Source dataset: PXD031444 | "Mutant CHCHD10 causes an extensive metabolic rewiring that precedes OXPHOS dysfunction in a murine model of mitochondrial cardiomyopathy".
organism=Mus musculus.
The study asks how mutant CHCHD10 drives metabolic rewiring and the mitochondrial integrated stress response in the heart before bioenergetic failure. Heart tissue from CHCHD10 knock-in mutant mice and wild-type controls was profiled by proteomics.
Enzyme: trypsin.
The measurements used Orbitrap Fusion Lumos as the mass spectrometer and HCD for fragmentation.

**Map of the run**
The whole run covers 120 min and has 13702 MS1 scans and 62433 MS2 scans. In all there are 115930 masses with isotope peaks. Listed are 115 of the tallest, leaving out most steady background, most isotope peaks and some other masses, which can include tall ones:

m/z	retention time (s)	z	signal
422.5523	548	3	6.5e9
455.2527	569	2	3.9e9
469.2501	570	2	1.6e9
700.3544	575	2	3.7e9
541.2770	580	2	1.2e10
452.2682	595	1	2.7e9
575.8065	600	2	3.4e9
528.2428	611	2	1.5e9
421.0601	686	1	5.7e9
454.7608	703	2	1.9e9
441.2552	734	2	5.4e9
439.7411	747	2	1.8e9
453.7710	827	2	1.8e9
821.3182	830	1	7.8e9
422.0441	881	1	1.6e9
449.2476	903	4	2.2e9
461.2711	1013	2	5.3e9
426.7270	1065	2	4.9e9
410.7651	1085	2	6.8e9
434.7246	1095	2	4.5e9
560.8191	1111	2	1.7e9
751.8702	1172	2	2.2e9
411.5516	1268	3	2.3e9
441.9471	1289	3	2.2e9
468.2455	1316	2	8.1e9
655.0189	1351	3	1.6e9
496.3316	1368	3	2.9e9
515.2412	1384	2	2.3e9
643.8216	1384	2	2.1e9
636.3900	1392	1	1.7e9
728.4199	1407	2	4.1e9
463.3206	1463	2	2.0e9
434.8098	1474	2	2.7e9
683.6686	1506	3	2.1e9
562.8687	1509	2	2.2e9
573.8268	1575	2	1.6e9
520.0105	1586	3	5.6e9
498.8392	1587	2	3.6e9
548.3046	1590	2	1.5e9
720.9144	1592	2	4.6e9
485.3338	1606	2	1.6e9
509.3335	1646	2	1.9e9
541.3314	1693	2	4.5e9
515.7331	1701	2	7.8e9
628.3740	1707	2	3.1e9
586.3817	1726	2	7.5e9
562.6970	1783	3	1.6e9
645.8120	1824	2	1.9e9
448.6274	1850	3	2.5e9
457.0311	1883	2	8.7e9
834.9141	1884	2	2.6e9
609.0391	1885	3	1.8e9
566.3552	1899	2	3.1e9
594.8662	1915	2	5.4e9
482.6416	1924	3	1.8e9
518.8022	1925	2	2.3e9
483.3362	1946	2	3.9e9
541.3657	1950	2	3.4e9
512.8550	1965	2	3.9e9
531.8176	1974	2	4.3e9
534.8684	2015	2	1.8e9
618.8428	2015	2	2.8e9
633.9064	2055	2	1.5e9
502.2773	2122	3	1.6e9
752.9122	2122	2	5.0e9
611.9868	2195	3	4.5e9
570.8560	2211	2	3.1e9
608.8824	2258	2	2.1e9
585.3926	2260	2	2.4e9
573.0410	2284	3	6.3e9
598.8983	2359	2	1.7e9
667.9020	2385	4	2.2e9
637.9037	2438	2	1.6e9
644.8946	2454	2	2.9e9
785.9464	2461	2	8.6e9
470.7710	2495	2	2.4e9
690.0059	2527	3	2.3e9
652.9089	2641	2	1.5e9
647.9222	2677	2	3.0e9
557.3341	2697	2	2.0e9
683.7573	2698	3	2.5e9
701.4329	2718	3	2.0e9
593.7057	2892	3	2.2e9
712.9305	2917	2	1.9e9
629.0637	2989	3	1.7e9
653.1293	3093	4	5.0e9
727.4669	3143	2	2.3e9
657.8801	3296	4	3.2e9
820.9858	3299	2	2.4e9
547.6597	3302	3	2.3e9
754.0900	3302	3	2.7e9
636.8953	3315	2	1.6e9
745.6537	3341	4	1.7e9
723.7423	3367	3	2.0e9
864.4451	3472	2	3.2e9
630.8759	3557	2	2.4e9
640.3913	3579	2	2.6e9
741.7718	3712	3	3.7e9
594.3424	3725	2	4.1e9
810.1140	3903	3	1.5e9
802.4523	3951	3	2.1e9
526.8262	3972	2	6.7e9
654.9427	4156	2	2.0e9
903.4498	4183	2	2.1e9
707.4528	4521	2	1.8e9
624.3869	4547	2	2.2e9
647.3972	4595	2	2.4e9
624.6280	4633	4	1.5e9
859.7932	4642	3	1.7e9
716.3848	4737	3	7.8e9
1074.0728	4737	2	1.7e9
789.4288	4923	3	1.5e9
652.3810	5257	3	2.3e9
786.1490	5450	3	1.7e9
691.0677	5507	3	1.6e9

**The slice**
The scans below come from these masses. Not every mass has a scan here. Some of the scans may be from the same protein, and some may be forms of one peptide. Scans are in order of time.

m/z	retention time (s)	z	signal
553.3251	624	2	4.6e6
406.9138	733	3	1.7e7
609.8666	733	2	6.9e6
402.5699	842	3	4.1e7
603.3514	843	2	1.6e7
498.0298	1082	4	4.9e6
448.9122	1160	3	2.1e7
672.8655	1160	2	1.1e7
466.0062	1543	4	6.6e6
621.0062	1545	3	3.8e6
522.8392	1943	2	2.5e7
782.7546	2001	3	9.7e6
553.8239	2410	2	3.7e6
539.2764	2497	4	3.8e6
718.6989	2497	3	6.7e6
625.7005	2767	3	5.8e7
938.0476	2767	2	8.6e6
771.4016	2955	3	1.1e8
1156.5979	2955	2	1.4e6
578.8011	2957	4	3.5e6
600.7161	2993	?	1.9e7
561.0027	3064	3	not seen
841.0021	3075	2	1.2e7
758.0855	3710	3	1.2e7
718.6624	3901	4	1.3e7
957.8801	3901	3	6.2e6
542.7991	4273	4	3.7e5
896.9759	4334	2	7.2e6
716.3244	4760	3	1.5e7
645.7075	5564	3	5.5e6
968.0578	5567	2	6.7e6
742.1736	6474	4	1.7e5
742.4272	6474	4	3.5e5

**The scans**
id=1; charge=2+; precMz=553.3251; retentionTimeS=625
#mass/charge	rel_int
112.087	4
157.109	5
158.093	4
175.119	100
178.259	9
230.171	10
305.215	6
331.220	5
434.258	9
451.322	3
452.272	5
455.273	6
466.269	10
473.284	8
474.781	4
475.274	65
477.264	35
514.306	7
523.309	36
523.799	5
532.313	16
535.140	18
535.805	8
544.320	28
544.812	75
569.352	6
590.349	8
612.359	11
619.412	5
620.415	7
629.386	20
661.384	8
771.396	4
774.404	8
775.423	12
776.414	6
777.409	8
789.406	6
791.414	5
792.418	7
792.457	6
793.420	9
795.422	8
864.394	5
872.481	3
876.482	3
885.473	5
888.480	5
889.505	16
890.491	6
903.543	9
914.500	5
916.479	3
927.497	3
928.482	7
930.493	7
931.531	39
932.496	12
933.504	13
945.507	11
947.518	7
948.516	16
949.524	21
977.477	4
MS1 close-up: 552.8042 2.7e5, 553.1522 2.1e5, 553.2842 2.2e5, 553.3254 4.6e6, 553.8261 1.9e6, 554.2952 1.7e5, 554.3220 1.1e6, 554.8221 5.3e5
What it could be:
1) (tmtpro)-GDIANRR 0.98
Protein: Spectrin alpha chain, non-erythrocytic 1 (Sptan1, P16546)
Fragment matches: 175.119 y1; 331.220 y2; 629.386 y5; 477.264 b2; 590.349 b3; 661.384 b4; 775.423 b5; 931.531 b6; 466.269 b6 2+; 157.109 y1-H2O; 158.093 y1-NH3; 612.359 y5-NH3; 914.500 b6-NH3; 544.320 p-H2O 2+; 544.812 p-NH3 2+; 455.273 internal IANR; 112.087 imm R-NH3; 305.215 intact tag

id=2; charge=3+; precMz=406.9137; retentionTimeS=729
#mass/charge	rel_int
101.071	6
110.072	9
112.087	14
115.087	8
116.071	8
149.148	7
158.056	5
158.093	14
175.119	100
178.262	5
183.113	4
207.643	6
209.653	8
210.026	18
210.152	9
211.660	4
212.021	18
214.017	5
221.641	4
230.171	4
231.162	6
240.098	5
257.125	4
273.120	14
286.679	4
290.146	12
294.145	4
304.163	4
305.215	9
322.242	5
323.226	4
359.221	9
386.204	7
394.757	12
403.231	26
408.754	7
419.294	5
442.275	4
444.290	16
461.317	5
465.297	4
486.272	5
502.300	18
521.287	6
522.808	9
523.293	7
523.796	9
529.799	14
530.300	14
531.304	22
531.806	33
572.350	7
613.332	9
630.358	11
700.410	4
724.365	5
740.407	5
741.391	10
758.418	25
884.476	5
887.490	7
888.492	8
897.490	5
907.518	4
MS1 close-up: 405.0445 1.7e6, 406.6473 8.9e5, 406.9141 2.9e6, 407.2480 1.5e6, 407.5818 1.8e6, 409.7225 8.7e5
What it could be:
1) (tmtpro)-RQQVLDR 0.99
Protein: Spectrin alpha chain, non-erythrocytic 1 (Sptan1, P16546)
Fragment matches: 175.119 y1; 290.146 y2; 403.231 y3; 502.300 y4; 630.358 y5; 758.418 y6; 461.317 b1; 231.162 b1 2+; 359.221 b3 2+; 408.754 b4 2+; 465.297 b5 2+; 522.808 b6 2+; 158.093 y1-NH3; 273.120 y2-NH3; 386.204 y3-NH3; 613.332 y5-NH3; 740.407 y6-H2O; 741.391 y6-NH3; 572.350 b2-NH3; 286.679 b2-NH3 2+; 700.410 b3-NH3; 257.125 internal QQ; 101.071 imm Q; 112.087 imm R-NH3; 305.215 intact tag

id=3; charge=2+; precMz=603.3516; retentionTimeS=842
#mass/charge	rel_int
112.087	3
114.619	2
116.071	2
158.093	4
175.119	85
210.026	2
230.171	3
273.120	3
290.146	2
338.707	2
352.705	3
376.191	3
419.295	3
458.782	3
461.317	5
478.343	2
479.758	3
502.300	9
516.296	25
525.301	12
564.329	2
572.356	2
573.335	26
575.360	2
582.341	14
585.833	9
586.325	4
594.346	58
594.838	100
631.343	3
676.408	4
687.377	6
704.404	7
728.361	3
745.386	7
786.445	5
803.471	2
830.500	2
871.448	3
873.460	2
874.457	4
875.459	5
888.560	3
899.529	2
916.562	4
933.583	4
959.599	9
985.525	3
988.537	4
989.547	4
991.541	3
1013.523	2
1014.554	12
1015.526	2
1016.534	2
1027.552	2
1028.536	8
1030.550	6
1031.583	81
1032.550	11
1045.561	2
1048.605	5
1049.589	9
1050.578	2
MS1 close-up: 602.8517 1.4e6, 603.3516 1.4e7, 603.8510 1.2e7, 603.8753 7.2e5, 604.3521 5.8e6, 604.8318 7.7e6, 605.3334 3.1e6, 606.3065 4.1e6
What it could be:
1) (tmtpro)-RNEVLDR 0.99
Protein: Spectrin alpha chain, non-erythrocytic 1 (Sptan1, P16546)
Fragment matches: 175.119 y1; 290.146 y2; 502.300 y4; 631.343 y5; 745.386 y6; 461.317 b1; 575.360 b2; 704.404 b3; 803.471 b4; 916.562 b5; 458.782 b5 2+; 1031.583 b6; 516.296 b6 2+; 158.093 y1-NH3; 273.120 y2-NH3; 728.361 y6-NH3; 687.377 b3-NH3; 786.445 b4-NH3; 899.529 b5-NH3; 1014.554 b6-NH3; 676.408 a3; 888.560 a5; 594.346 p-H2O 2+; 594.838 p-NH3 2+; 112.087 imm R-NH3

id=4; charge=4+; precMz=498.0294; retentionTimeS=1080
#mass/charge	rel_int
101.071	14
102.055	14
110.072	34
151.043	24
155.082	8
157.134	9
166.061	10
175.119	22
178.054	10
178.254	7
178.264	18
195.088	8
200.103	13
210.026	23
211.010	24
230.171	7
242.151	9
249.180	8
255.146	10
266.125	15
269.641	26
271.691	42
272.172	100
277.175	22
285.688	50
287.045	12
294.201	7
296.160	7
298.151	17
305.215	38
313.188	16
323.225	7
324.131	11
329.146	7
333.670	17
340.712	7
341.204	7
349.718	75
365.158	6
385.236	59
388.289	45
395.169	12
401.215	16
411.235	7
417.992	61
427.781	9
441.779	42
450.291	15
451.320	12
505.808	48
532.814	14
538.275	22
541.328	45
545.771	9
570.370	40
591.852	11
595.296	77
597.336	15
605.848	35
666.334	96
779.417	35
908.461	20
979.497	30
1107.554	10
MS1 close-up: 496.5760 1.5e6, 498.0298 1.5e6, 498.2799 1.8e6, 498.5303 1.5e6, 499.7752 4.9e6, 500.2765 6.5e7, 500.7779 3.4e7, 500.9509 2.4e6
What it could be:
1) (tmtpro)-KHQALQAEIAGHEPR 0.95
Protein: Spectrin alpha chain, non-erythrocytic 1 (Sptan1, P16546)
Fragment matches: 175.119 y1; 272.172 y2; 401.215 y3; 538.275 y4; 269.641 y4 2+; 595.296 y5; 298.151 y5 2+; 666.334 y6; 333.670 y6 2+; 779.417 y7; 908.461 y8; 979.497 y9; 1107.554 y10; 570.370 b2; 285.688 b2 2+; 349.718 b3 2+; 385.236 b4 2+; 441.779 b5 2+; 505.808 b6 2+; 541.328 b7 2+; 605.848 b8 2+; 255.146 y2-NH3; 545.771 y10-NH3 2+; 277.175 b2-NH3 2+; 340.712 b3-H2O 2+; 341.204 b3-NH3 2+; 532.814 b7-NH3 2+; 597.336 b8-NH3 2+; 195.088 internal GH; 200.103 internal QA; 242.151 internal LQ; 266.125 internal HQ; 313.188 internal QAL; 324.131 internal GHE; 329.146 internal QAE; 395.169 internal AGHE; 101.071 imm Q; 102.055 imm E; 110.072 imm H; 305.215 intact tag

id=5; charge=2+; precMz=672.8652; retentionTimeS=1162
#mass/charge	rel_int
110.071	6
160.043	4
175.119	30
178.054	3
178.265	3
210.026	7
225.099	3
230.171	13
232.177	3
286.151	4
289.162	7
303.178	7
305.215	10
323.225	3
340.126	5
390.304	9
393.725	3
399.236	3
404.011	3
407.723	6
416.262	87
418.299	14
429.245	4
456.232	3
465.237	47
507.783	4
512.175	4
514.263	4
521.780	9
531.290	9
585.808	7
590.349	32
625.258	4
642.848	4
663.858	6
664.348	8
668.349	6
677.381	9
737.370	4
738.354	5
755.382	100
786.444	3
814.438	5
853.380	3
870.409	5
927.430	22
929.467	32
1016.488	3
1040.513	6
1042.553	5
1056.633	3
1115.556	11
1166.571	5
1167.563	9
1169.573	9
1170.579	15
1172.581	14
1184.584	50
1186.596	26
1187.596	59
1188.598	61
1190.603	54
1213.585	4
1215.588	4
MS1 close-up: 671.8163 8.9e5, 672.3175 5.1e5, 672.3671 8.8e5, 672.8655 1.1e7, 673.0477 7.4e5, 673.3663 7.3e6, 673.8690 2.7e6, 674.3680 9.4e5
What it could be:
1) (tmtpro)-LGDSHDLQR 0.99
Protein: Spectrin alpha chain, non-erythrocytic 1 (Sptan1, P16546)
Fragment matches: 175.119 y1; 303.178 y2; 416.262 y3; 531.290 y4; 668.349 y5; 755.382 y6; 870.409 y7; 927.430 y8; 418.299 b1; 590.349 b3; 677.381 b4; 814.438 b5; 407.723 b5 2+; 929.467 b6; 465.237 b6 2+; 1042.553 b7; 521.780 b7 2+; 585.808 b8 2+; 286.151 y2-NH3; 399.236 y3-NH3; 514.263 y4-NH3; 737.370 y6-H2O; 738.354 y6-NH3; 853.380 y7-NH3; 456.232 b6-H2O 2+; 390.304 a1; 786.444 a5; 663.858 p-H2O 2+; 664.348 p-NH3 2+; 225.099 internal SH; 340.126 internal DSH; 110.071 imm H; 305.215 intact tag

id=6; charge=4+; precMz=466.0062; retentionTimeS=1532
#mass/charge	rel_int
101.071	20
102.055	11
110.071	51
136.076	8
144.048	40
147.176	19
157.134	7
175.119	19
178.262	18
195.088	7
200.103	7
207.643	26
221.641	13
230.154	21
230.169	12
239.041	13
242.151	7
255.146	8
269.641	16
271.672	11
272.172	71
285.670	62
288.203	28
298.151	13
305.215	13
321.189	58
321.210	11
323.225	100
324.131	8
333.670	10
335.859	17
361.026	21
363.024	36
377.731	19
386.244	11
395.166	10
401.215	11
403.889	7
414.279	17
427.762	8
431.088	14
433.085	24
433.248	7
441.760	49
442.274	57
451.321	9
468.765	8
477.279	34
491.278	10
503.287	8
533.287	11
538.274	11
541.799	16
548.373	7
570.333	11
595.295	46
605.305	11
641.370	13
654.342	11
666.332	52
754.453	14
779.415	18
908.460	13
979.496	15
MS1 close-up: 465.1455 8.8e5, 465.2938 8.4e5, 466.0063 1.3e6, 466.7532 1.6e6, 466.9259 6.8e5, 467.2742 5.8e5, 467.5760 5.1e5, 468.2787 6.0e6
Relative to scan 4, the neutral mass is about 128.09 Da lighter. Recurring here: that scan's y4 2+, y5, y5 2+, y6, y6 2+, y7, y8 and y9. Shifted by that mass, divided by the ion's charge: that scan's b2 to 442.274 (b1 here), b2 2+ to 221.641 (b1 2+ here), b3 2+ to 285.670 (b2 2+ here), b4 2+ to 321.189 (b3 2+ here), b5 2+ to 377.731 (b4 2+ here).
What it could be:
1) (tmtpro)-HQALQAEIAGHEPR 0.99
Protein: Spectrin alpha chain, non-erythrocytic 1 (Sptan1, P16546)
Fragment matches: 175.119 y1; 272.172 y2; 401.215 y3; 538.274 y4; 269.641 y4 2+; 595.295 y5; 298.151 y5 2+; 666.332 y6; 333.670 y6 2+; 779.415 y7; 908.460 y8; 979.496 y9; 442.274 b1; 221.641 b1 2+; 570.333 b2; 285.670 b2 2+; 641.370 b3; 321.189 b3 2+; 754.453 b4; 377.731 b4 2+; 441.760 b5 2+; 477.279 b6 2+; 541.799 b7 2+; 255.146 y2-NH3; 433.248 b5-NH3 2+; 468.765 b6-NH3 2+; 533.287 b7-NH3 2+; 414.279 a1; 195.088 internal GH; 200.103 internal QA; 242.151 internal LQ; 324.131 internal GHE; 395.166 internal AGHE; 101.071 imm Q; 102.055 imm E; 110.071 imm H; 305.215 intact tag

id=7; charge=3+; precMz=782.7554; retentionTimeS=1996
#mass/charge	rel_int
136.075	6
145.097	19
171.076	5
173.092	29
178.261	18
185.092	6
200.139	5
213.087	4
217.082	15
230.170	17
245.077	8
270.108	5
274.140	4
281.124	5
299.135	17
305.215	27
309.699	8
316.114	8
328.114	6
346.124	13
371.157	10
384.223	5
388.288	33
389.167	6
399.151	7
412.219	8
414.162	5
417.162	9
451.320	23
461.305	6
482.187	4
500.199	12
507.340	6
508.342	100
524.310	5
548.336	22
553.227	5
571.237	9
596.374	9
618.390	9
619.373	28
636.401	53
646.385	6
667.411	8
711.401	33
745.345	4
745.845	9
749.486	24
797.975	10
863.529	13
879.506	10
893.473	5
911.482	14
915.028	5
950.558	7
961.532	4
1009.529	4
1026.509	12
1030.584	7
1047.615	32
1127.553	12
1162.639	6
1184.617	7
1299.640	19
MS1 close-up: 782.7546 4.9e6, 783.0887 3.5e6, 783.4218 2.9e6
What it could be:
1) TATDEAYK(tmtpro)DPSNLQGK(tmtpro) 0.99
Protein: Spectrin alpha chain, non-erythrocytic 1 (Sptan1, P16546)
Fragment matches: 451.320 y1; 508.342 y2; 636.401 y3; 749.486 y4; 863.529 y5; 950.558 y6; 1047.615 y7; 524.310 y7 2+; 1162.639 y8; 797.975 y9 2+; 879.506 y10 2+; 915.028 y11 2+; 173.092 b2; 274.140 b3; 389.167 b4; 1184.617 b8; 1299.640 b9; 618.390 y3-H2O; 619.373 y3-NH3; 1030.584 y7-NH3; 371.157 b4-H2O; 500.199 b5-H2O; 571.237 b6-H2O; 145.097 a2; 185.092 internal PS; 213.087 internal DP; 217.082 internal TD; 245.077 internal DE; 281.124 internal PSN-H2O; 299.135 internal PSN; 316.114 internal DEA; 328.114 internal TDE-H2O; 346.124 internal TDE; 412.219 internal PSNL; 414.162 internal DPSN; 417.162 internal ATDE; 548.336 internal K(tmtpro)D; 596.374 internal YK(tmtpro); 667.411 internal AYK(tmtpro); 711.401 internal YK(tmtpro)D; 136.075 imm Y; 305.215 intact tag

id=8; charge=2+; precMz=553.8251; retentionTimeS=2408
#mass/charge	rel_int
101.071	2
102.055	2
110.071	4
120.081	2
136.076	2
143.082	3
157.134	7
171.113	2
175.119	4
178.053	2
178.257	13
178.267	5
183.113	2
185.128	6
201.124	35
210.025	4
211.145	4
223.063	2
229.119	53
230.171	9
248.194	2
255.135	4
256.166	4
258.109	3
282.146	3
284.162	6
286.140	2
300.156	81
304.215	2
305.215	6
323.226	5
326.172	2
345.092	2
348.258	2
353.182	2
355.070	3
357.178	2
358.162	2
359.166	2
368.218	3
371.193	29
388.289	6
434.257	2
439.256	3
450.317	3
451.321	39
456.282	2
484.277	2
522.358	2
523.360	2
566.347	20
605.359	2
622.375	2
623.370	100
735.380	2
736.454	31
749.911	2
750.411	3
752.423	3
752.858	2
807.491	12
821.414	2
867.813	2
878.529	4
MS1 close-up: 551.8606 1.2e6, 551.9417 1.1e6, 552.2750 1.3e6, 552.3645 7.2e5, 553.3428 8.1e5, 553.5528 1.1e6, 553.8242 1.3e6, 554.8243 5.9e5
What it could be:
1) DLAALGDK(tmtpro) 0.99
Protein: Spectrin alpha chain, non-erythrocytic 1 (Sptan1, P16546)
Fragment matches: 451.321 y1; 566.347 y2; 623.370 y3; 736.454 y4; 807.491 y5; 878.529 y6; 229.119 b2; 300.156 b3; 371.193 b4; 484.277 b5; 605.359 y3-H2O; 282.146 b3-H2O; 353.182 b4-H2O; 201.124 a2; 456.282 a5; 143.082 internal AA; 157.134 internal LA-CO; 171.113 internal LG; 185.128 internal LA; 256.166 internal LAA; 286.140 internal LGD; 357.178 internal ALGD; 305.215 intact tag

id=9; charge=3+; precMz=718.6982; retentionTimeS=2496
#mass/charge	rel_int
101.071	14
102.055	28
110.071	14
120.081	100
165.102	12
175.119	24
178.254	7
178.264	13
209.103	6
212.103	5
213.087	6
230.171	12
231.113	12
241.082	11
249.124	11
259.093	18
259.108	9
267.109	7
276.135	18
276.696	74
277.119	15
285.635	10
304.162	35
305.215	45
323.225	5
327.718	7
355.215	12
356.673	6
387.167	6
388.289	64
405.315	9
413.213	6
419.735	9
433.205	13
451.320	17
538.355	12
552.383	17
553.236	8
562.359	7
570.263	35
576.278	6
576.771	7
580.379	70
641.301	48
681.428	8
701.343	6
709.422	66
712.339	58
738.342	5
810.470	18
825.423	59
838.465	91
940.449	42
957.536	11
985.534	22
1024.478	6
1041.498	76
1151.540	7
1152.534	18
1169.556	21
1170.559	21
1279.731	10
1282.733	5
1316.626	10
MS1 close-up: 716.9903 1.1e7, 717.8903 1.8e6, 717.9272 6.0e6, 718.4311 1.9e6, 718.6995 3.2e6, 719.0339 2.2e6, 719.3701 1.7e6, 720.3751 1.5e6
What it could be:
1) K(tmtpro)FEEFQTDLAAHEER 0.98
Protein: Spectrin alpha chain, non-erythrocytic 1 (Sptan1, P16546)
Fragment matches: 175.119 y1; 304.162 y2; 433.205 y3; 570.263 y4; 285.635 y4 2+; 641.301 y5; 712.339 y6; 356.673 y6 2+; 825.423 y7; 413.213 y7 2+; 940.449 y8; 1041.498 y9; 1169.556 y10; 1316.626 y11; 580.379 b2; 709.422 b3; 355.215 b3 2+; 838.465 b4; 419.735 b4 2+; 985.534 b5; 553.236 y4-NH3; 277.119 y4-NH3 2+; 1024.478 y9-NH3; 1151.540 y10-H2O; 1152.534 y10-NH3; 576.278 y10-H2O 2+; 576.771 y10-NH3 2+; 405.315 a1; 552.383 a2; 681.428 a3; 810.470 a4; 957.536 a5; 209.103 internal AH; 241.082 internal EE-H2O; 259.093 internal EE; 267.109 internal HE; 276.135 internal FQ; 101.071 imm Q; 102.055 imm E; 110.071 imm H; 120.081 imm F; 305.215 intact tag; 1170.559 y10 isotope

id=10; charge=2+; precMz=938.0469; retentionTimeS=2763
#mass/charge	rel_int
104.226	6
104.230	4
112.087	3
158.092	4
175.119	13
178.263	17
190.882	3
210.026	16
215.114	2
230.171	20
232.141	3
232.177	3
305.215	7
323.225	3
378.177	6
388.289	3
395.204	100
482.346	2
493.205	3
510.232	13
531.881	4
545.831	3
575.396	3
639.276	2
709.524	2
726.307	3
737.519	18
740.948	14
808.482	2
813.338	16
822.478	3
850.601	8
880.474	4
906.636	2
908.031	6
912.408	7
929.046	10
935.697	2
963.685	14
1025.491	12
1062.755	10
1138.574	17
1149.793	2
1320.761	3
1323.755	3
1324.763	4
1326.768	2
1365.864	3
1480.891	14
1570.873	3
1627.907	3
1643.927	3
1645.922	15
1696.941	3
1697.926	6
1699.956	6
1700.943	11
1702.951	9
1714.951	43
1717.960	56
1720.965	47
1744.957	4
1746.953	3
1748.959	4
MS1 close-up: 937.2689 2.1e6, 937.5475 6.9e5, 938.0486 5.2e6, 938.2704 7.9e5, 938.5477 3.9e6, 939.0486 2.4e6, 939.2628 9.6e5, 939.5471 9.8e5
What it could be:
1) (tmtpro)-K(tmtpro)LLVSSEDYGR 0.99
Protein: Spectrin alpha chain, non-erythrocytic 1 (Sptan1, P16546)
Fragment matches: 175.119 y1; 232.141 y2; 395.204 y3; 510.232 y4; 639.276 y5; 726.307 y6; 813.338 y7; 912.408 y8; 1025.491 y9; 1138.574 y10; 737.519 b1; 850.601 b2; 963.685 b3; 1062.755 b4; 1149.793 b5; 575.396 b5 2+; 1365.864 b7; 1480.891 b8; 740.948 b8 2+; 822.478 b9 2+; 158.092 y1-NH3; 215.114 y2-NH3; 378.177 y3-NH3; 493.205 y4-NH3; 709.524 a1; 935.697 a3; 929.046 p-H2O 2+; 112.087 imm R-NH3; 305.215 intact tag

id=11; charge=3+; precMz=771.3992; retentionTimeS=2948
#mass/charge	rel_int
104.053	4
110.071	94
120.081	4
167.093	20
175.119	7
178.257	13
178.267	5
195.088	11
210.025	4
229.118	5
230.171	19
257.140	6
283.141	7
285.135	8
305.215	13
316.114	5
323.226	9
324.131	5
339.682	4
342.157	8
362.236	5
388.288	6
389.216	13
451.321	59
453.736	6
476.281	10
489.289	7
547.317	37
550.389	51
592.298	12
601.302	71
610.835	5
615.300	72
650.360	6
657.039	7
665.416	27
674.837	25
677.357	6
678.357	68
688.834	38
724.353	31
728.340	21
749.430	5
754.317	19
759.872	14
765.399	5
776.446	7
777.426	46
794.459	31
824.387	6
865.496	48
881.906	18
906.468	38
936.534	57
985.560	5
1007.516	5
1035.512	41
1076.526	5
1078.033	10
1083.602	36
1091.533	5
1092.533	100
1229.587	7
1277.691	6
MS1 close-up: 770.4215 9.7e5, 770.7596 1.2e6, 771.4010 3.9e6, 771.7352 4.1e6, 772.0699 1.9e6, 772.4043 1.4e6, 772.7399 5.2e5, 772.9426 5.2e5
What it could be:
1) (tmtpro)-GNAMVEEGHFAAEDVK(tmtpro) 0.99
Protein: Spectrin alpha chain, non-erythrocytic 1 (Sptan1, P16546)
Fragment matches: 451.321 y1; 550.389 y2; 665.416 y3; 794.459 y4; 865.496 y5; 936.534 y6; 1083.602 y7; 610.835 y8 2+; 1277.691 y9; 362.236 b1; 476.281 b2; 547.317 b3; 678.357 b4; 777.426 b5; 906.468 b6; 1035.512 b7; 1092.533 b8; 1229.587 b9; 615.300 b9 2+; 688.834 b10 2+; 724.353 b11 2+; 759.872 b12 2+; 824.387 b13 2+; 881.906 b14 2+; 776.446 y4-H2O; 389.216 y4-NH3 2+; 650.360 a4; 749.430 a5; 1007.516 a7; 765.399 p-H2O 3+; 167.093 internal GH-CO; 195.088 internal GH; 229.118 internal VE; 257.140 internal HF-CO; 285.135 internal HF; 316.114 internal EEG; 324.131 internal EGH; 342.157 internal GHF; 104.053 imm M; 110.071 imm H; 120.081 imm F; 305.215 intact tag

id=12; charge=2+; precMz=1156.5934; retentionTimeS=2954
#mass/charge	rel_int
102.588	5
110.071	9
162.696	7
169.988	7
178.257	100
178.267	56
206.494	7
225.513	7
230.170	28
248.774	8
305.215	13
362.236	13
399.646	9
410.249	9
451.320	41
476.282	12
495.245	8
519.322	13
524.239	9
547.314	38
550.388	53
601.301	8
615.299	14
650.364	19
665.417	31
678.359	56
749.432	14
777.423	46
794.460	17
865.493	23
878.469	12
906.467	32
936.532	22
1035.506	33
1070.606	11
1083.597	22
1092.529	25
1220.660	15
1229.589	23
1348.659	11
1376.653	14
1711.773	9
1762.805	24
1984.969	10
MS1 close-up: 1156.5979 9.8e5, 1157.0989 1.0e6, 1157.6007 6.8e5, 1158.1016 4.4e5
The same neutral mass as scan 11, in a different charge state and at about the same time. Shared peaks include that scan's b9 2+, y1, y2, y3, y4, y5, y6 and y7.
What it could be:
1) (tmtpro)-GNAMVEEGHFAAEDVK(tmtpro) 0.99
Protein: Spectrin alpha chain, non-erythrocytic 1 (Sptan1, P16546)
Fragment matches: 451.320 y1; 550.388 y2; 665.417 y3; 794.460 y4; 865.493 y5; 936.532 y6; 1083.597 y7; 1220.660 y8; 362.236 b1; 476.282 b2; 547.314 b3; 678.359 b4; 777.423 b5; 906.467 b6; 1035.506 b7; 1092.529 b8; 1229.589 b9; 615.299 b9 2+; 1376.653 b10; 1762.805 b14; 519.322 a3; 650.364 a4; 749.432 a5; 878.469 a6; 1348.659 a10; 110.071 imm H; 305.215 intact tag

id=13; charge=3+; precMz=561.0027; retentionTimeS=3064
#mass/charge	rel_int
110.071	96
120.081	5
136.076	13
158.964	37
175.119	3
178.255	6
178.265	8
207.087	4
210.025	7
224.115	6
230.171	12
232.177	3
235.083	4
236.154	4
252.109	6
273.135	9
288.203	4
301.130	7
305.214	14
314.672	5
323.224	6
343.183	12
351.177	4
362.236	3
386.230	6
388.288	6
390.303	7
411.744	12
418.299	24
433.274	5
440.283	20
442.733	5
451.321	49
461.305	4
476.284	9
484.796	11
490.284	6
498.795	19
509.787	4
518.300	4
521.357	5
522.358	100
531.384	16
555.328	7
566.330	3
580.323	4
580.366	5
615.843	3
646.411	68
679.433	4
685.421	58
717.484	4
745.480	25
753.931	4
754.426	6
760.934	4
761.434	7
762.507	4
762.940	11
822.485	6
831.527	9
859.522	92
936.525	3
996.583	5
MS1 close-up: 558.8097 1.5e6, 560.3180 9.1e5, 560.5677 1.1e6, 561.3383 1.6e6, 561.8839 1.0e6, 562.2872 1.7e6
What it could be:
1) (tmtpro)-LIDVNHYAK(tmtpro) 0.99
Protein: Spectrin alpha chain, non-erythrocytic 1 (Sptan1, P16546)
Fragment matches: 451.321 y1; 522.358 y2; 685.421 y3; 822.485 y4; 411.744 y4 2+; 936.525 y5; 518.300 y6 2+; 418.299 b1; 531.384 b2; 646.411 b3; 745.480 b4; 859.522 b5; 996.583 b6; 498.795 b6 2+; 580.323 b7 2+; 615.843 b8 2+; 509.787 y6-NH3 2+; 490.284 b6-NH3 2+; 390.303 a1; 717.484 a4; 831.527 a5; 555.328 p-NH3 3+; 224.115 internal NH-CO; 252.109 internal NH; 273.135 internal HY-CO; 301.130 internal HY; 351.177 internal VNH; 110.071 imm H; 136.076 imm Y; 305.214 intact tag

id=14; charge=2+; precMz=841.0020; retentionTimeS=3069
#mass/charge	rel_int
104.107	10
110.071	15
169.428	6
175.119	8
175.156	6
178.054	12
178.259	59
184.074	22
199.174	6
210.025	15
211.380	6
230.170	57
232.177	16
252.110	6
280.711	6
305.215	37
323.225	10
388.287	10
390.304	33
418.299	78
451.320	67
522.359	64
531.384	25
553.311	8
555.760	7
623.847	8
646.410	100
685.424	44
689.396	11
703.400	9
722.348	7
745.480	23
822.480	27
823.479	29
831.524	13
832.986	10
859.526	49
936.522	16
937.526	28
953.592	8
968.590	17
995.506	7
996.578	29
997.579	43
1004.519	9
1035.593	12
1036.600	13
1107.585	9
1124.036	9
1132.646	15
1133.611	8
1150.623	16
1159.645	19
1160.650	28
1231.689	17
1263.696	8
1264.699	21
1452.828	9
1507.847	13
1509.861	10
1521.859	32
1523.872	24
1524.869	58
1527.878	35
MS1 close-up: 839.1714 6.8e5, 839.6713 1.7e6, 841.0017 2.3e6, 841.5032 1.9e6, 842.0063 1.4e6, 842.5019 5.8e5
Same neutral mass as scan 13, in a different charge state and at about the same time. Recurring here: scan 13's b4, b5, b6, y1, y2, y3, y4 and y5.
What it could be:
1) (tmtpro)-LIDVNHYAK(tmtpro) 0.99
Protein: Spectrin alpha chain, non-erythrocytic 1 (Sptan1, P16546)
Fragment matches: 451.320 y1; 522.359 y2; 685.424 y3; 822.480 y4; 936.522 y5; 1035.593 y6; 1150.623 y7; 1263.696 y8; 418.299 b1; 531.384 b2; 646.410 b3; 745.480 b4; 859.526 b5; 996.578 b6; 1159.645 b7; 623.847 y8-NH3 2+; 390.304 a1; 831.524 a5; 968.590 a6; 252.110 internal NH; 110.071 imm H; 305.215 intact tag; 1036.600 y6 isotope

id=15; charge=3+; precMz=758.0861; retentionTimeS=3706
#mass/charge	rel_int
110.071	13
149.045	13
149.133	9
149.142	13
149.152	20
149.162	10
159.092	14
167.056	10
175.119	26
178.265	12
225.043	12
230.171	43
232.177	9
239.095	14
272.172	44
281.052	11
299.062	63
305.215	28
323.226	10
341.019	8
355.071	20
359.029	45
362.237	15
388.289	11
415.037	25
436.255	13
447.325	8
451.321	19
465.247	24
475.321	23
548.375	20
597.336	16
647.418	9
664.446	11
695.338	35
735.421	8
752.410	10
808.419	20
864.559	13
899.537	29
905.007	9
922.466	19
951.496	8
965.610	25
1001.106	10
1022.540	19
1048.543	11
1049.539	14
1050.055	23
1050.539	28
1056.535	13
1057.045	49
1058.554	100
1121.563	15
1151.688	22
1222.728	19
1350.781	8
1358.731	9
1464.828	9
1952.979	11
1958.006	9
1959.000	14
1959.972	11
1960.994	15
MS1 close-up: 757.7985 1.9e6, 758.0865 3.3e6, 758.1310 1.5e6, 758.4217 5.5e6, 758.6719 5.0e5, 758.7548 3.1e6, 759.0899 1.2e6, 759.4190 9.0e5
What it could be:
1) (tmtpro)-C(cam)TELNQAWTSLGK(tmtpro)R 0.99
Protein: Spectrin alpha chain, non-erythrocytic 1 (Sptan1, P16546)
Fragment matches: 175.119 y1; 664.446 y3; 864.559 y5; 965.610 y6; 1151.688 y7; 1222.728 y8; 1350.781 y9; 1464.828 y10; 465.247 b1; 695.338 b3; 808.419 b4; 922.466 b5; 1121.563 b7; 647.418 y3-NH3; 752.410 p-NH3 3+; 159.092 imm W; 305.215 intact tag

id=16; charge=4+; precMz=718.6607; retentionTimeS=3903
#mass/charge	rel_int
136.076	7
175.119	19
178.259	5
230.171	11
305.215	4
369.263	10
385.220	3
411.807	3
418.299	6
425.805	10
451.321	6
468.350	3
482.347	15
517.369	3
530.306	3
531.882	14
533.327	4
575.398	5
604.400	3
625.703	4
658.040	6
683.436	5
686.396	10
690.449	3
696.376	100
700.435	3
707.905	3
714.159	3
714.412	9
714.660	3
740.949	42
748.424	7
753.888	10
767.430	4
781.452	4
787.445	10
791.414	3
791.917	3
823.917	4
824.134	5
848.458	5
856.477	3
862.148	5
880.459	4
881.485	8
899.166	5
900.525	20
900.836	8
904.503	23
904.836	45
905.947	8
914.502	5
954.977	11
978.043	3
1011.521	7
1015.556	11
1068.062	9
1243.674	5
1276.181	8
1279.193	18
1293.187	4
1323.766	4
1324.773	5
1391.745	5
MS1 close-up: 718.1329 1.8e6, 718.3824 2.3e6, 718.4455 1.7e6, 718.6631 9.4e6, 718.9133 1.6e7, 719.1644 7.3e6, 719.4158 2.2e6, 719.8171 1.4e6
Against scan 10, the neutral mass is about 996.53 Da heavier. The peaks in common include scan 10's b5 2+, b8 2+ and y1. Shifted by that mass: that scan's y3 to 1391.745 (y12 here).
What it could be:
1) (tmtpro)-K(tmtpro)LLVSSEDYGRDLTGVQNLR 0.99
Protein: Spectrin alpha chain, non-erythrocytic 1 (Sptan1, P16546)
Fragment matches: 175.119 y1; 530.306 y4; 686.396 y6; 787.445 y7; 900.525 y8; 1015.556 y9; 1391.745 y12; 696.376 y12 2+; 753.888 y13 2+; 954.977 y17 2+; 1011.521 y18 2+; 1068.062 y19 2+; 369.263 b1 2+; 425.805 b2 2+; 482.347 b3 2+; 531.882 b4 2+; 575.398 b5 2+; 683.436 b7 2+; 740.949 b8 2+; 658.040 b12 3+; 748.424 b15 3+; 781.452 b16 3+; 824.134 b17 3+; 862.148 b18 3+; 385.220 y3-NH3; 978.043 b12-NH3 2+; 714.159 p-H2O 4+; 714.412 p-NH3 4+; 136.076 imm Y; 305.215 intact tag; 714.660 p-NH3 4+ isotope

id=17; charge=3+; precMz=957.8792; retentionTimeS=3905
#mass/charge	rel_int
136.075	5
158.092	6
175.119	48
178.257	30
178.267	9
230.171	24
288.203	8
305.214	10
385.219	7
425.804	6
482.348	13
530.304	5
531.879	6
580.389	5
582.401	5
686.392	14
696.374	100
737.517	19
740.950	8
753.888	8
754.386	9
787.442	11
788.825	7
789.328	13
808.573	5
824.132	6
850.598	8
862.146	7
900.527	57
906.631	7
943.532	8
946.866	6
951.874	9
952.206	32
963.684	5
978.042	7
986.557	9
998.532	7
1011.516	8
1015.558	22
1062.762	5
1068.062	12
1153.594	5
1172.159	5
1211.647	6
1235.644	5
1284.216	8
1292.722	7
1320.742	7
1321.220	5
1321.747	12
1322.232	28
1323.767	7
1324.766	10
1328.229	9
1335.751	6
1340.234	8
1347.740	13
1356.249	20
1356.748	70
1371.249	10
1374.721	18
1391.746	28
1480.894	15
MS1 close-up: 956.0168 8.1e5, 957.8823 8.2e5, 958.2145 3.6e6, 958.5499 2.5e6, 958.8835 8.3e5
Same neutral mass as scan 16, in a different charge state and at about the same time. The peaks in common include that scan's y7, y8, y9, y12, y12 2+, y13 2+, y18 2+ and y19 2+.
What it could be:
1) (tmtpro)-K(tmtpro)LLVSSEDYGRDLTGVQNLR 0.99
Protein: Spectrin alpha chain, non-erythrocytic 1 (Sptan1, P16546)
Fragment matches: 175.119 y1; 288.203 y2; 530.304 y4; 686.392 y6; 787.442 y7; 900.527 y8; 1015.558 y9; 1391.746 y12; 696.374 y12 2+; 753.888 y13 2+; 1011.516 y18 2+; 1068.062 y19 2+; 737.517 b1; 850.598 b2; 425.804 b2 2+; 963.684 b3; 482.348 b3 2+; 1062.762 b4; 531.879 b4 2+; 1480.894 b8; 740.950 b8 2+; 986.557 b12 2+; 1292.722 b18 2+; 158.092 y1-NH3; 385.219 y3-NH3; 998.532 y9-NH3; 1211.647 y11-NH3; 1374.721 y12-NH3; 978.042 b12-NH3 2+; 1284.216 b18-NH3 2+; 1340.234 b19-H2O 2+; 951.874 p-H2O 3+; 952.206 p-NH3 3+; 136.075 imm Y; 305.214 intact tag; 754.386 y13 2+ isotope

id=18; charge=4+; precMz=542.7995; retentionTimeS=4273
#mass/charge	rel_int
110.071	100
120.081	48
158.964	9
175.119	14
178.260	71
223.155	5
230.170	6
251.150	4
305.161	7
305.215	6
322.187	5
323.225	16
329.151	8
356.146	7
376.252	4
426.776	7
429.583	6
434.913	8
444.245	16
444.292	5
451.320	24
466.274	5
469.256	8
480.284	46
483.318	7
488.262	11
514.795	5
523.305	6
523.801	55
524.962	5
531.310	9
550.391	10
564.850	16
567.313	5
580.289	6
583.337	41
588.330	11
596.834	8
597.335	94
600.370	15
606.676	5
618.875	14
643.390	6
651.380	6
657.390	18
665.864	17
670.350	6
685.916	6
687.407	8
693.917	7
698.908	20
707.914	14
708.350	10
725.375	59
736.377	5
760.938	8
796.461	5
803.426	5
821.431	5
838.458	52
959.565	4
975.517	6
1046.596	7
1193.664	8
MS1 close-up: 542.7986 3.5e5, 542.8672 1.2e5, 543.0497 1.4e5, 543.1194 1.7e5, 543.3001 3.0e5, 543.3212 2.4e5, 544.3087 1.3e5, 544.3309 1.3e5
What it could be:
1) (tmtpro)-RAQLADSFHLQQFFR 0.99
Protein: Spectrin alpha chain, non-erythrocytic 1 (Sptan1, P16546)
Fragment matches: 175.119 y1; 322.187 y2; 469.256 y3; 725.375 y5; 838.458 y6; 975.517 y7; 488.262 y7 2+; 959.565 b6; 480.284 b6 2+; 1046.596 b7; 523.801 b7 2+; 1193.664 b8; 597.335 b8 2+; 665.864 b9 2+; 444.245 b9 3+; 567.313 b12 3+; 305.161 y2-NH3; 580.289 y4-NH3; 708.350 y5-NH3; 821.431 y6-NH3; 643.390 b3-NH3; 514.795 b7-H2O 2+; 588.330 b8-H2O 2+; 223.155 internal HL-CO; 251.150 internal HL; 110.071 imm H; 120.081 imm F; 305.215 intact tag

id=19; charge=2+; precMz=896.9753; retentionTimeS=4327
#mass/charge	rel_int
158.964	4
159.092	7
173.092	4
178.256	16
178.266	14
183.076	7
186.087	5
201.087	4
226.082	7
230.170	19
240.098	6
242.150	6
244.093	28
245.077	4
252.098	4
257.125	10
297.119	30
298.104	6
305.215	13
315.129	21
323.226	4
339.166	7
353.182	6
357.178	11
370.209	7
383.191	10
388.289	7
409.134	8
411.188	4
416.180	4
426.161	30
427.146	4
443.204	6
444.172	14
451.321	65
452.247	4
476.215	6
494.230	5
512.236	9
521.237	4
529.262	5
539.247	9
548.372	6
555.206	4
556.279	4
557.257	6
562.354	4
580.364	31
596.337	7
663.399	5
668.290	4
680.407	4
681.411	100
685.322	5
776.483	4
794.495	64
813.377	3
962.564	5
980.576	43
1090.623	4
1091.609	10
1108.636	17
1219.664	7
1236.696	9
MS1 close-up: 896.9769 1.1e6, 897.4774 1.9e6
What it could be:
1) EANELQQWITEK(tmtpro) 0.99
Protein: Spectrin alpha chain, non-erythrocytic 1 (Sptan1, P16546)
Fragment matches: 451.321 y1; 580.364 y2; 681.411 y3; 794.495 y4; 980.576 y5; 1108.636 y6; 1236.696 y7; 201.087 b2; 315.129 b3; 444.172 b4; 557.257 b5; 685.322 b6; 813.377 b7; 562.354 y2-H2O; 663.399 y3-H2O; 776.483 y4-H2O; 962.564 y5-H2O; 1090.623 y6-H2O; 1091.609 y6-NH3; 1219.664 y7-NH3; 183.076 b2-H2O; 297.119 b3-H2O; 298.104 b3-NH3; 426.161 b4-H2O; 427.146 b4-NH3; 539.247 b5-H2O; 668.290 b6-NH3; 173.092 a2; 416.180 a4; 529.262 a5; 186.087 internal AN; 226.082 internal NE-H2O; 242.150 internal LQ; 244.093 internal NE; 257.125 internal QQ; 339.166 internal NEL-H2O; 357.178 internal NEL; 370.209 internal LQQ; 443.204 internal QQW; 159.092 imm W; 305.215 intact tag

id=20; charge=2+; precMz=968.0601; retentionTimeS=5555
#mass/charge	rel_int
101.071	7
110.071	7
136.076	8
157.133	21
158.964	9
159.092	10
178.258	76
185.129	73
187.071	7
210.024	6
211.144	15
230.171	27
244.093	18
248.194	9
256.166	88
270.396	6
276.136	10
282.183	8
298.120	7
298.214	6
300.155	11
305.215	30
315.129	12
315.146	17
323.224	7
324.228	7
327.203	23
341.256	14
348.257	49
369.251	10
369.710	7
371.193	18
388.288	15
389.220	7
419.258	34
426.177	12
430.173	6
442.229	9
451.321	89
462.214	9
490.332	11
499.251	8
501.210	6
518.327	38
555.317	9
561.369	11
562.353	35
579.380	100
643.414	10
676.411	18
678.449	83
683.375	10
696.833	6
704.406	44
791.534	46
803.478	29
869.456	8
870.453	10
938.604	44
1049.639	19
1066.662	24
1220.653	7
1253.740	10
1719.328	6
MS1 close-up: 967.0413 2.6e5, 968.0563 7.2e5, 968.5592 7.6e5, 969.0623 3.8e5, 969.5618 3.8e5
What it could be:
1) LAALADQWQFLVQK(tmtpro) 0.99
Protein: Spectrin alpha chain, non-erythrocytic 1 (Sptan1, P16546)
Fragment matches: 451.321 y1; 579.380 y2; 678.449 y3; 791.534 y4; 938.604 y5; 1066.662 y6; 185.129 b2; 256.166 b3; 369.251 b4; 555.317 b6; 683.375 b7; 869.456 b8; 561.369 y2-H2O; 562.353 y2-NH3; 1049.639 y6-NH3; 157.133 a2; 341.256 a4; 187.071 internal AD; 244.093 internal DQ; 276.136 internal QF; 300.155 internal LAD; 315.129 internal ADQ; 315.146 internal QW; 327.203 internal AALA; 371.193 internal ALAD; 389.220 internal QFL; 430.173 internal DQW; 462.214 internal WQF; 501.210 internal ADQW; 101.071 imm Q; 159.092 imm W; 305.215 intact tag

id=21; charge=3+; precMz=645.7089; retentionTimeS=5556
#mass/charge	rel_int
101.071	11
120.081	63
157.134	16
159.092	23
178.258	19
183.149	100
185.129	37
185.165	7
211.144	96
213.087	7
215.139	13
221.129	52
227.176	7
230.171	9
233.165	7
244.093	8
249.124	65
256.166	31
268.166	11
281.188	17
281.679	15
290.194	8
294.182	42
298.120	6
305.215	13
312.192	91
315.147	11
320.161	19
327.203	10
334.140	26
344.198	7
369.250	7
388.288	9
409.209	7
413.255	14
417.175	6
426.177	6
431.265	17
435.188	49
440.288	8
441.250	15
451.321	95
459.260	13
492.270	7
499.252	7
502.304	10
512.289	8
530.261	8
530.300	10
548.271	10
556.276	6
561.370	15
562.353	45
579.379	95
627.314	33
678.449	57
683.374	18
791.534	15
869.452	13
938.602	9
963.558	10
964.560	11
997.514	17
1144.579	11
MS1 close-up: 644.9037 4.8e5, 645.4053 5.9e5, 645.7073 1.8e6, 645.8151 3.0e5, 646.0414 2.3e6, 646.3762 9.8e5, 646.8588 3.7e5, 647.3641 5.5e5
The same neutral mass as scan 20, in a different charge state and at about the same time. Recurring here: scan 20's b4, b7, b8, y1, y2, y3, y4 and y5.
What it could be:
1) LAALADQWQFLVQK(tmtpro) 0.99
Protein: Spectrin alpha chain, non-erythrocytic 1 (Sptan1, P16546)
Fragment matches: 451.321 y1; 579.379 y2; 290.194 y2 2+; 678.449 y3; 791.534 y4; 938.602 y5; 185.129 b2; 256.166 b3; 369.250 b4; 440.288 b5; 683.374 b7; 869.452 b8; 997.514 b9; 1144.579 b10; 561.370 y2-H2O; 562.353 y2-NH3; 281.679 y2-NH3 2+; 157.134 a2; 327.203 internal AALA; 101.071 imm Q; 120.081 imm F; 159.092 imm W; 305.215 intact tag

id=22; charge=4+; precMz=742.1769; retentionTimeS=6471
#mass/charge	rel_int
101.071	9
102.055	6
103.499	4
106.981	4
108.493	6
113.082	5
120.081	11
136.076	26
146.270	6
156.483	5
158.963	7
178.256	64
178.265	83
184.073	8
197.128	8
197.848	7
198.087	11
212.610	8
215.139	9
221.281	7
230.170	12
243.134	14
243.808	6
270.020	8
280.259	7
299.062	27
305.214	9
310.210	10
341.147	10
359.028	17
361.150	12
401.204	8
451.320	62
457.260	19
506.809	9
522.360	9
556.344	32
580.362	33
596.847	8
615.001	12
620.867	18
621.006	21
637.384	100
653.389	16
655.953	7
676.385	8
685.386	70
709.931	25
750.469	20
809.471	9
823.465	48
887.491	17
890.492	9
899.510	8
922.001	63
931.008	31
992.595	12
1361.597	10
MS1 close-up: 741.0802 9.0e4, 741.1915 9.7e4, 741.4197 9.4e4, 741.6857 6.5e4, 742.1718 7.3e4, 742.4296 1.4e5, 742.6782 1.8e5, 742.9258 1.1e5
What it could be:
1) (tmtpro)-M(ox)K(tmtpro)QVEELYQSLLELGEK(tmtpro) 0.99
Protein: Spectrin alpha chain, non-erythrocytic 1 (Sptan1, P16546)
Fragment matches: 451.320 y1; 580.362 y2; 637.384 y3; 750.469 y4; 992.595 y6; 506.809 b3 2+; 556.344 b4 2+; 620.867 b5 2+; 685.386 b6 2+; 823.465 b8 2+; 887.491 b9 2+; 931.008 b10 2+; 676.385 b6-H2O 2+; 922.001 b10-H2O 2+; 215.139 internal EL-CO; 243.134 internal EL; 101.071 imm Q; 102.055 imm E; 136.076 imm Y; 305.214 intact tag

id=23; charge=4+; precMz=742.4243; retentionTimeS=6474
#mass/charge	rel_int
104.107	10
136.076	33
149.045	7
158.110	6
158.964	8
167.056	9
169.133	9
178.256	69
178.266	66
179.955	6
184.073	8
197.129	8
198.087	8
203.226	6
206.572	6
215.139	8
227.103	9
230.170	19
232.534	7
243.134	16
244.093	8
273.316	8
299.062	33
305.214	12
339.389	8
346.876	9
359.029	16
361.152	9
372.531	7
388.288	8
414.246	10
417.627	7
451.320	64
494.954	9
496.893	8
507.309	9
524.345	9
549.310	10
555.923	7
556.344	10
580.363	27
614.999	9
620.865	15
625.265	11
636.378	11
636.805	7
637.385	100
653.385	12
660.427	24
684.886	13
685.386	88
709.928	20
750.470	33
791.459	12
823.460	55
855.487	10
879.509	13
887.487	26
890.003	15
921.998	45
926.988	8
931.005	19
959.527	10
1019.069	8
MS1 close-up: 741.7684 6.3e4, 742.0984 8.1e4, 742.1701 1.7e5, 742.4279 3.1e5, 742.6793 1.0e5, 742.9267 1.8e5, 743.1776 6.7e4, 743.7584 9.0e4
What it could be:
1) (tmtpro)-M(ox)K(tmtpro)QVEELYQSLLELGEK(tmtpro) picked at isotope +1 0.99
Protein: Spectrin alpha chain, non-erythrocytic 1 (Sptan1, P16546)
Fragment matches: 451.320 y1; 580.363 y2; 637.385 y3; 750.470 y4; 879.509 y5; 556.344 b4 2+; 620.865 b5 2+; 685.386 b6 2+; 823.460 b8 2+; 887.487 b9 2+; 931.005 b10 2+; 921.998 b10-H2O 2+; 215.139 internal EL-CO; 243.134 internal EL; 136.076 imm Y; 305.214 intact tag

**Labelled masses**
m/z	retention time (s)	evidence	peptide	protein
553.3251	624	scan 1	(tmtpro)-GDIANRR	Sptan1
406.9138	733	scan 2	(tmtpro)-RQQVLDR	Sptan1
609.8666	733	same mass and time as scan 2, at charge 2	(tmtpro)-RQQVLDR	Sptan1
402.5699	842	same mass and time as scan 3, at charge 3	(tmtpro)-RNEVLDR	Sptan1
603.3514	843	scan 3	(tmtpro)-RNEVLDR	Sptan1
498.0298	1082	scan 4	(tmtpro)-KHQALQAEIAGHEPR	Sptan1
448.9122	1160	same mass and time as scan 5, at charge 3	(tmtpro)-LGDSHDLQR	Sptan1
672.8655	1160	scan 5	(tmtpro)-LGDSHDLQR	Sptan1
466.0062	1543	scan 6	(tmtpro)-HQALQAEIAGHEPR	Sptan1
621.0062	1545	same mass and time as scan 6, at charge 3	(tmtpro)-HQALQAEIAGHEPR	Sptan1
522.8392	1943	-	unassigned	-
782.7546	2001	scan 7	TATDEAYK(tmtpro)DPSNLQGK(tmtpro)	Sptan1
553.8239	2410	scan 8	DLAALGDK(tmtpro)	Sptan1
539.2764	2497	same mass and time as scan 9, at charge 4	K(tmtpro)FEEFQTDLAAHEER	Sptan1
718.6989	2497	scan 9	K(tmtpro)FEEFQTDLAAHEER	Sptan1
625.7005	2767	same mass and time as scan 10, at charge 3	(tmtpro)-K(tmtpro)LLVSSEDYGR	Sptan1
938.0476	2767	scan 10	(tmtpro)-K(tmtpro)LLVSSEDYGR	Sptan1
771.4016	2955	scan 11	(tmtpro)-GNAMVEEGHFAAEDVK(tmtpro)	Sptan1
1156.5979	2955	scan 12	(tmtpro)-GNAMVEEGHFAAEDVK(tmtpro)	Sptan1
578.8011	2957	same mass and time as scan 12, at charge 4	(tmtpro)-GNAMVEEGHFAAEDVK(tmtpro)	Sptan1
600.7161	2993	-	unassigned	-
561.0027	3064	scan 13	(tmtpro)-LIDVNHYAK(tmtpro)	Sptan1
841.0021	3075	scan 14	(tmtpro)-LIDVNHYAK(tmtpro)	Sptan1
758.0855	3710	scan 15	(tmtpro)-C(cam)TELNQAWTSLGK(tmtpro)R	Sptan1
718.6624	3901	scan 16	(tmtpro)-K(tmtpro)LLVSSEDYGRDLTGVQNLR	Sptan1
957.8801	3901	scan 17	(tmtpro)-K(tmtpro)LLVSSEDYGRDLTGVQNLR	Sptan1
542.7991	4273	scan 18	(tmtpro)-RAQLADSFHLQQFFR	Sptan1
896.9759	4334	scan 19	EANELQQWITEK(tmtpro)	Sptan1
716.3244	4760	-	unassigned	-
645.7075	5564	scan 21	LAALADQWQFLVQK(tmtpro)	Sptan1
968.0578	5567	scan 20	LAALADQWQFLVQK(tmtpro)	Sptan1
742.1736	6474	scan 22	(tmtpro)-M(ox)K(tmtpro)QVEELYQSLLELGEK(tmtpro)	Sptan1
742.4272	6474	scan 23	(tmtpro)-M(ox)K(tmtpro)QVEELYQSLLELGEK(tmtpro) picked at isotope +1	Sptan1

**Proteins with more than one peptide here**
- Scans 1, 2, 3, 4, 5, 6, 7, 8, 9, 10, 11, 12, 13, 14, 15, 16, 17, 18, 19, 20, 21, 22 and 23: 18 peptides of Spectrin alpha chain, non-erythrocytic 1 (Sptan1, P16546). These scans cover residues 19-25, 190-204, 566-580, 595-610, 638-646, 825-839, 847-862, 1066-1082, 1099-1110, 1281-1288, 1314-1327, 1335-1343, 1520-1532, 1633-1646 and 1784-1803 of its 2472 residues.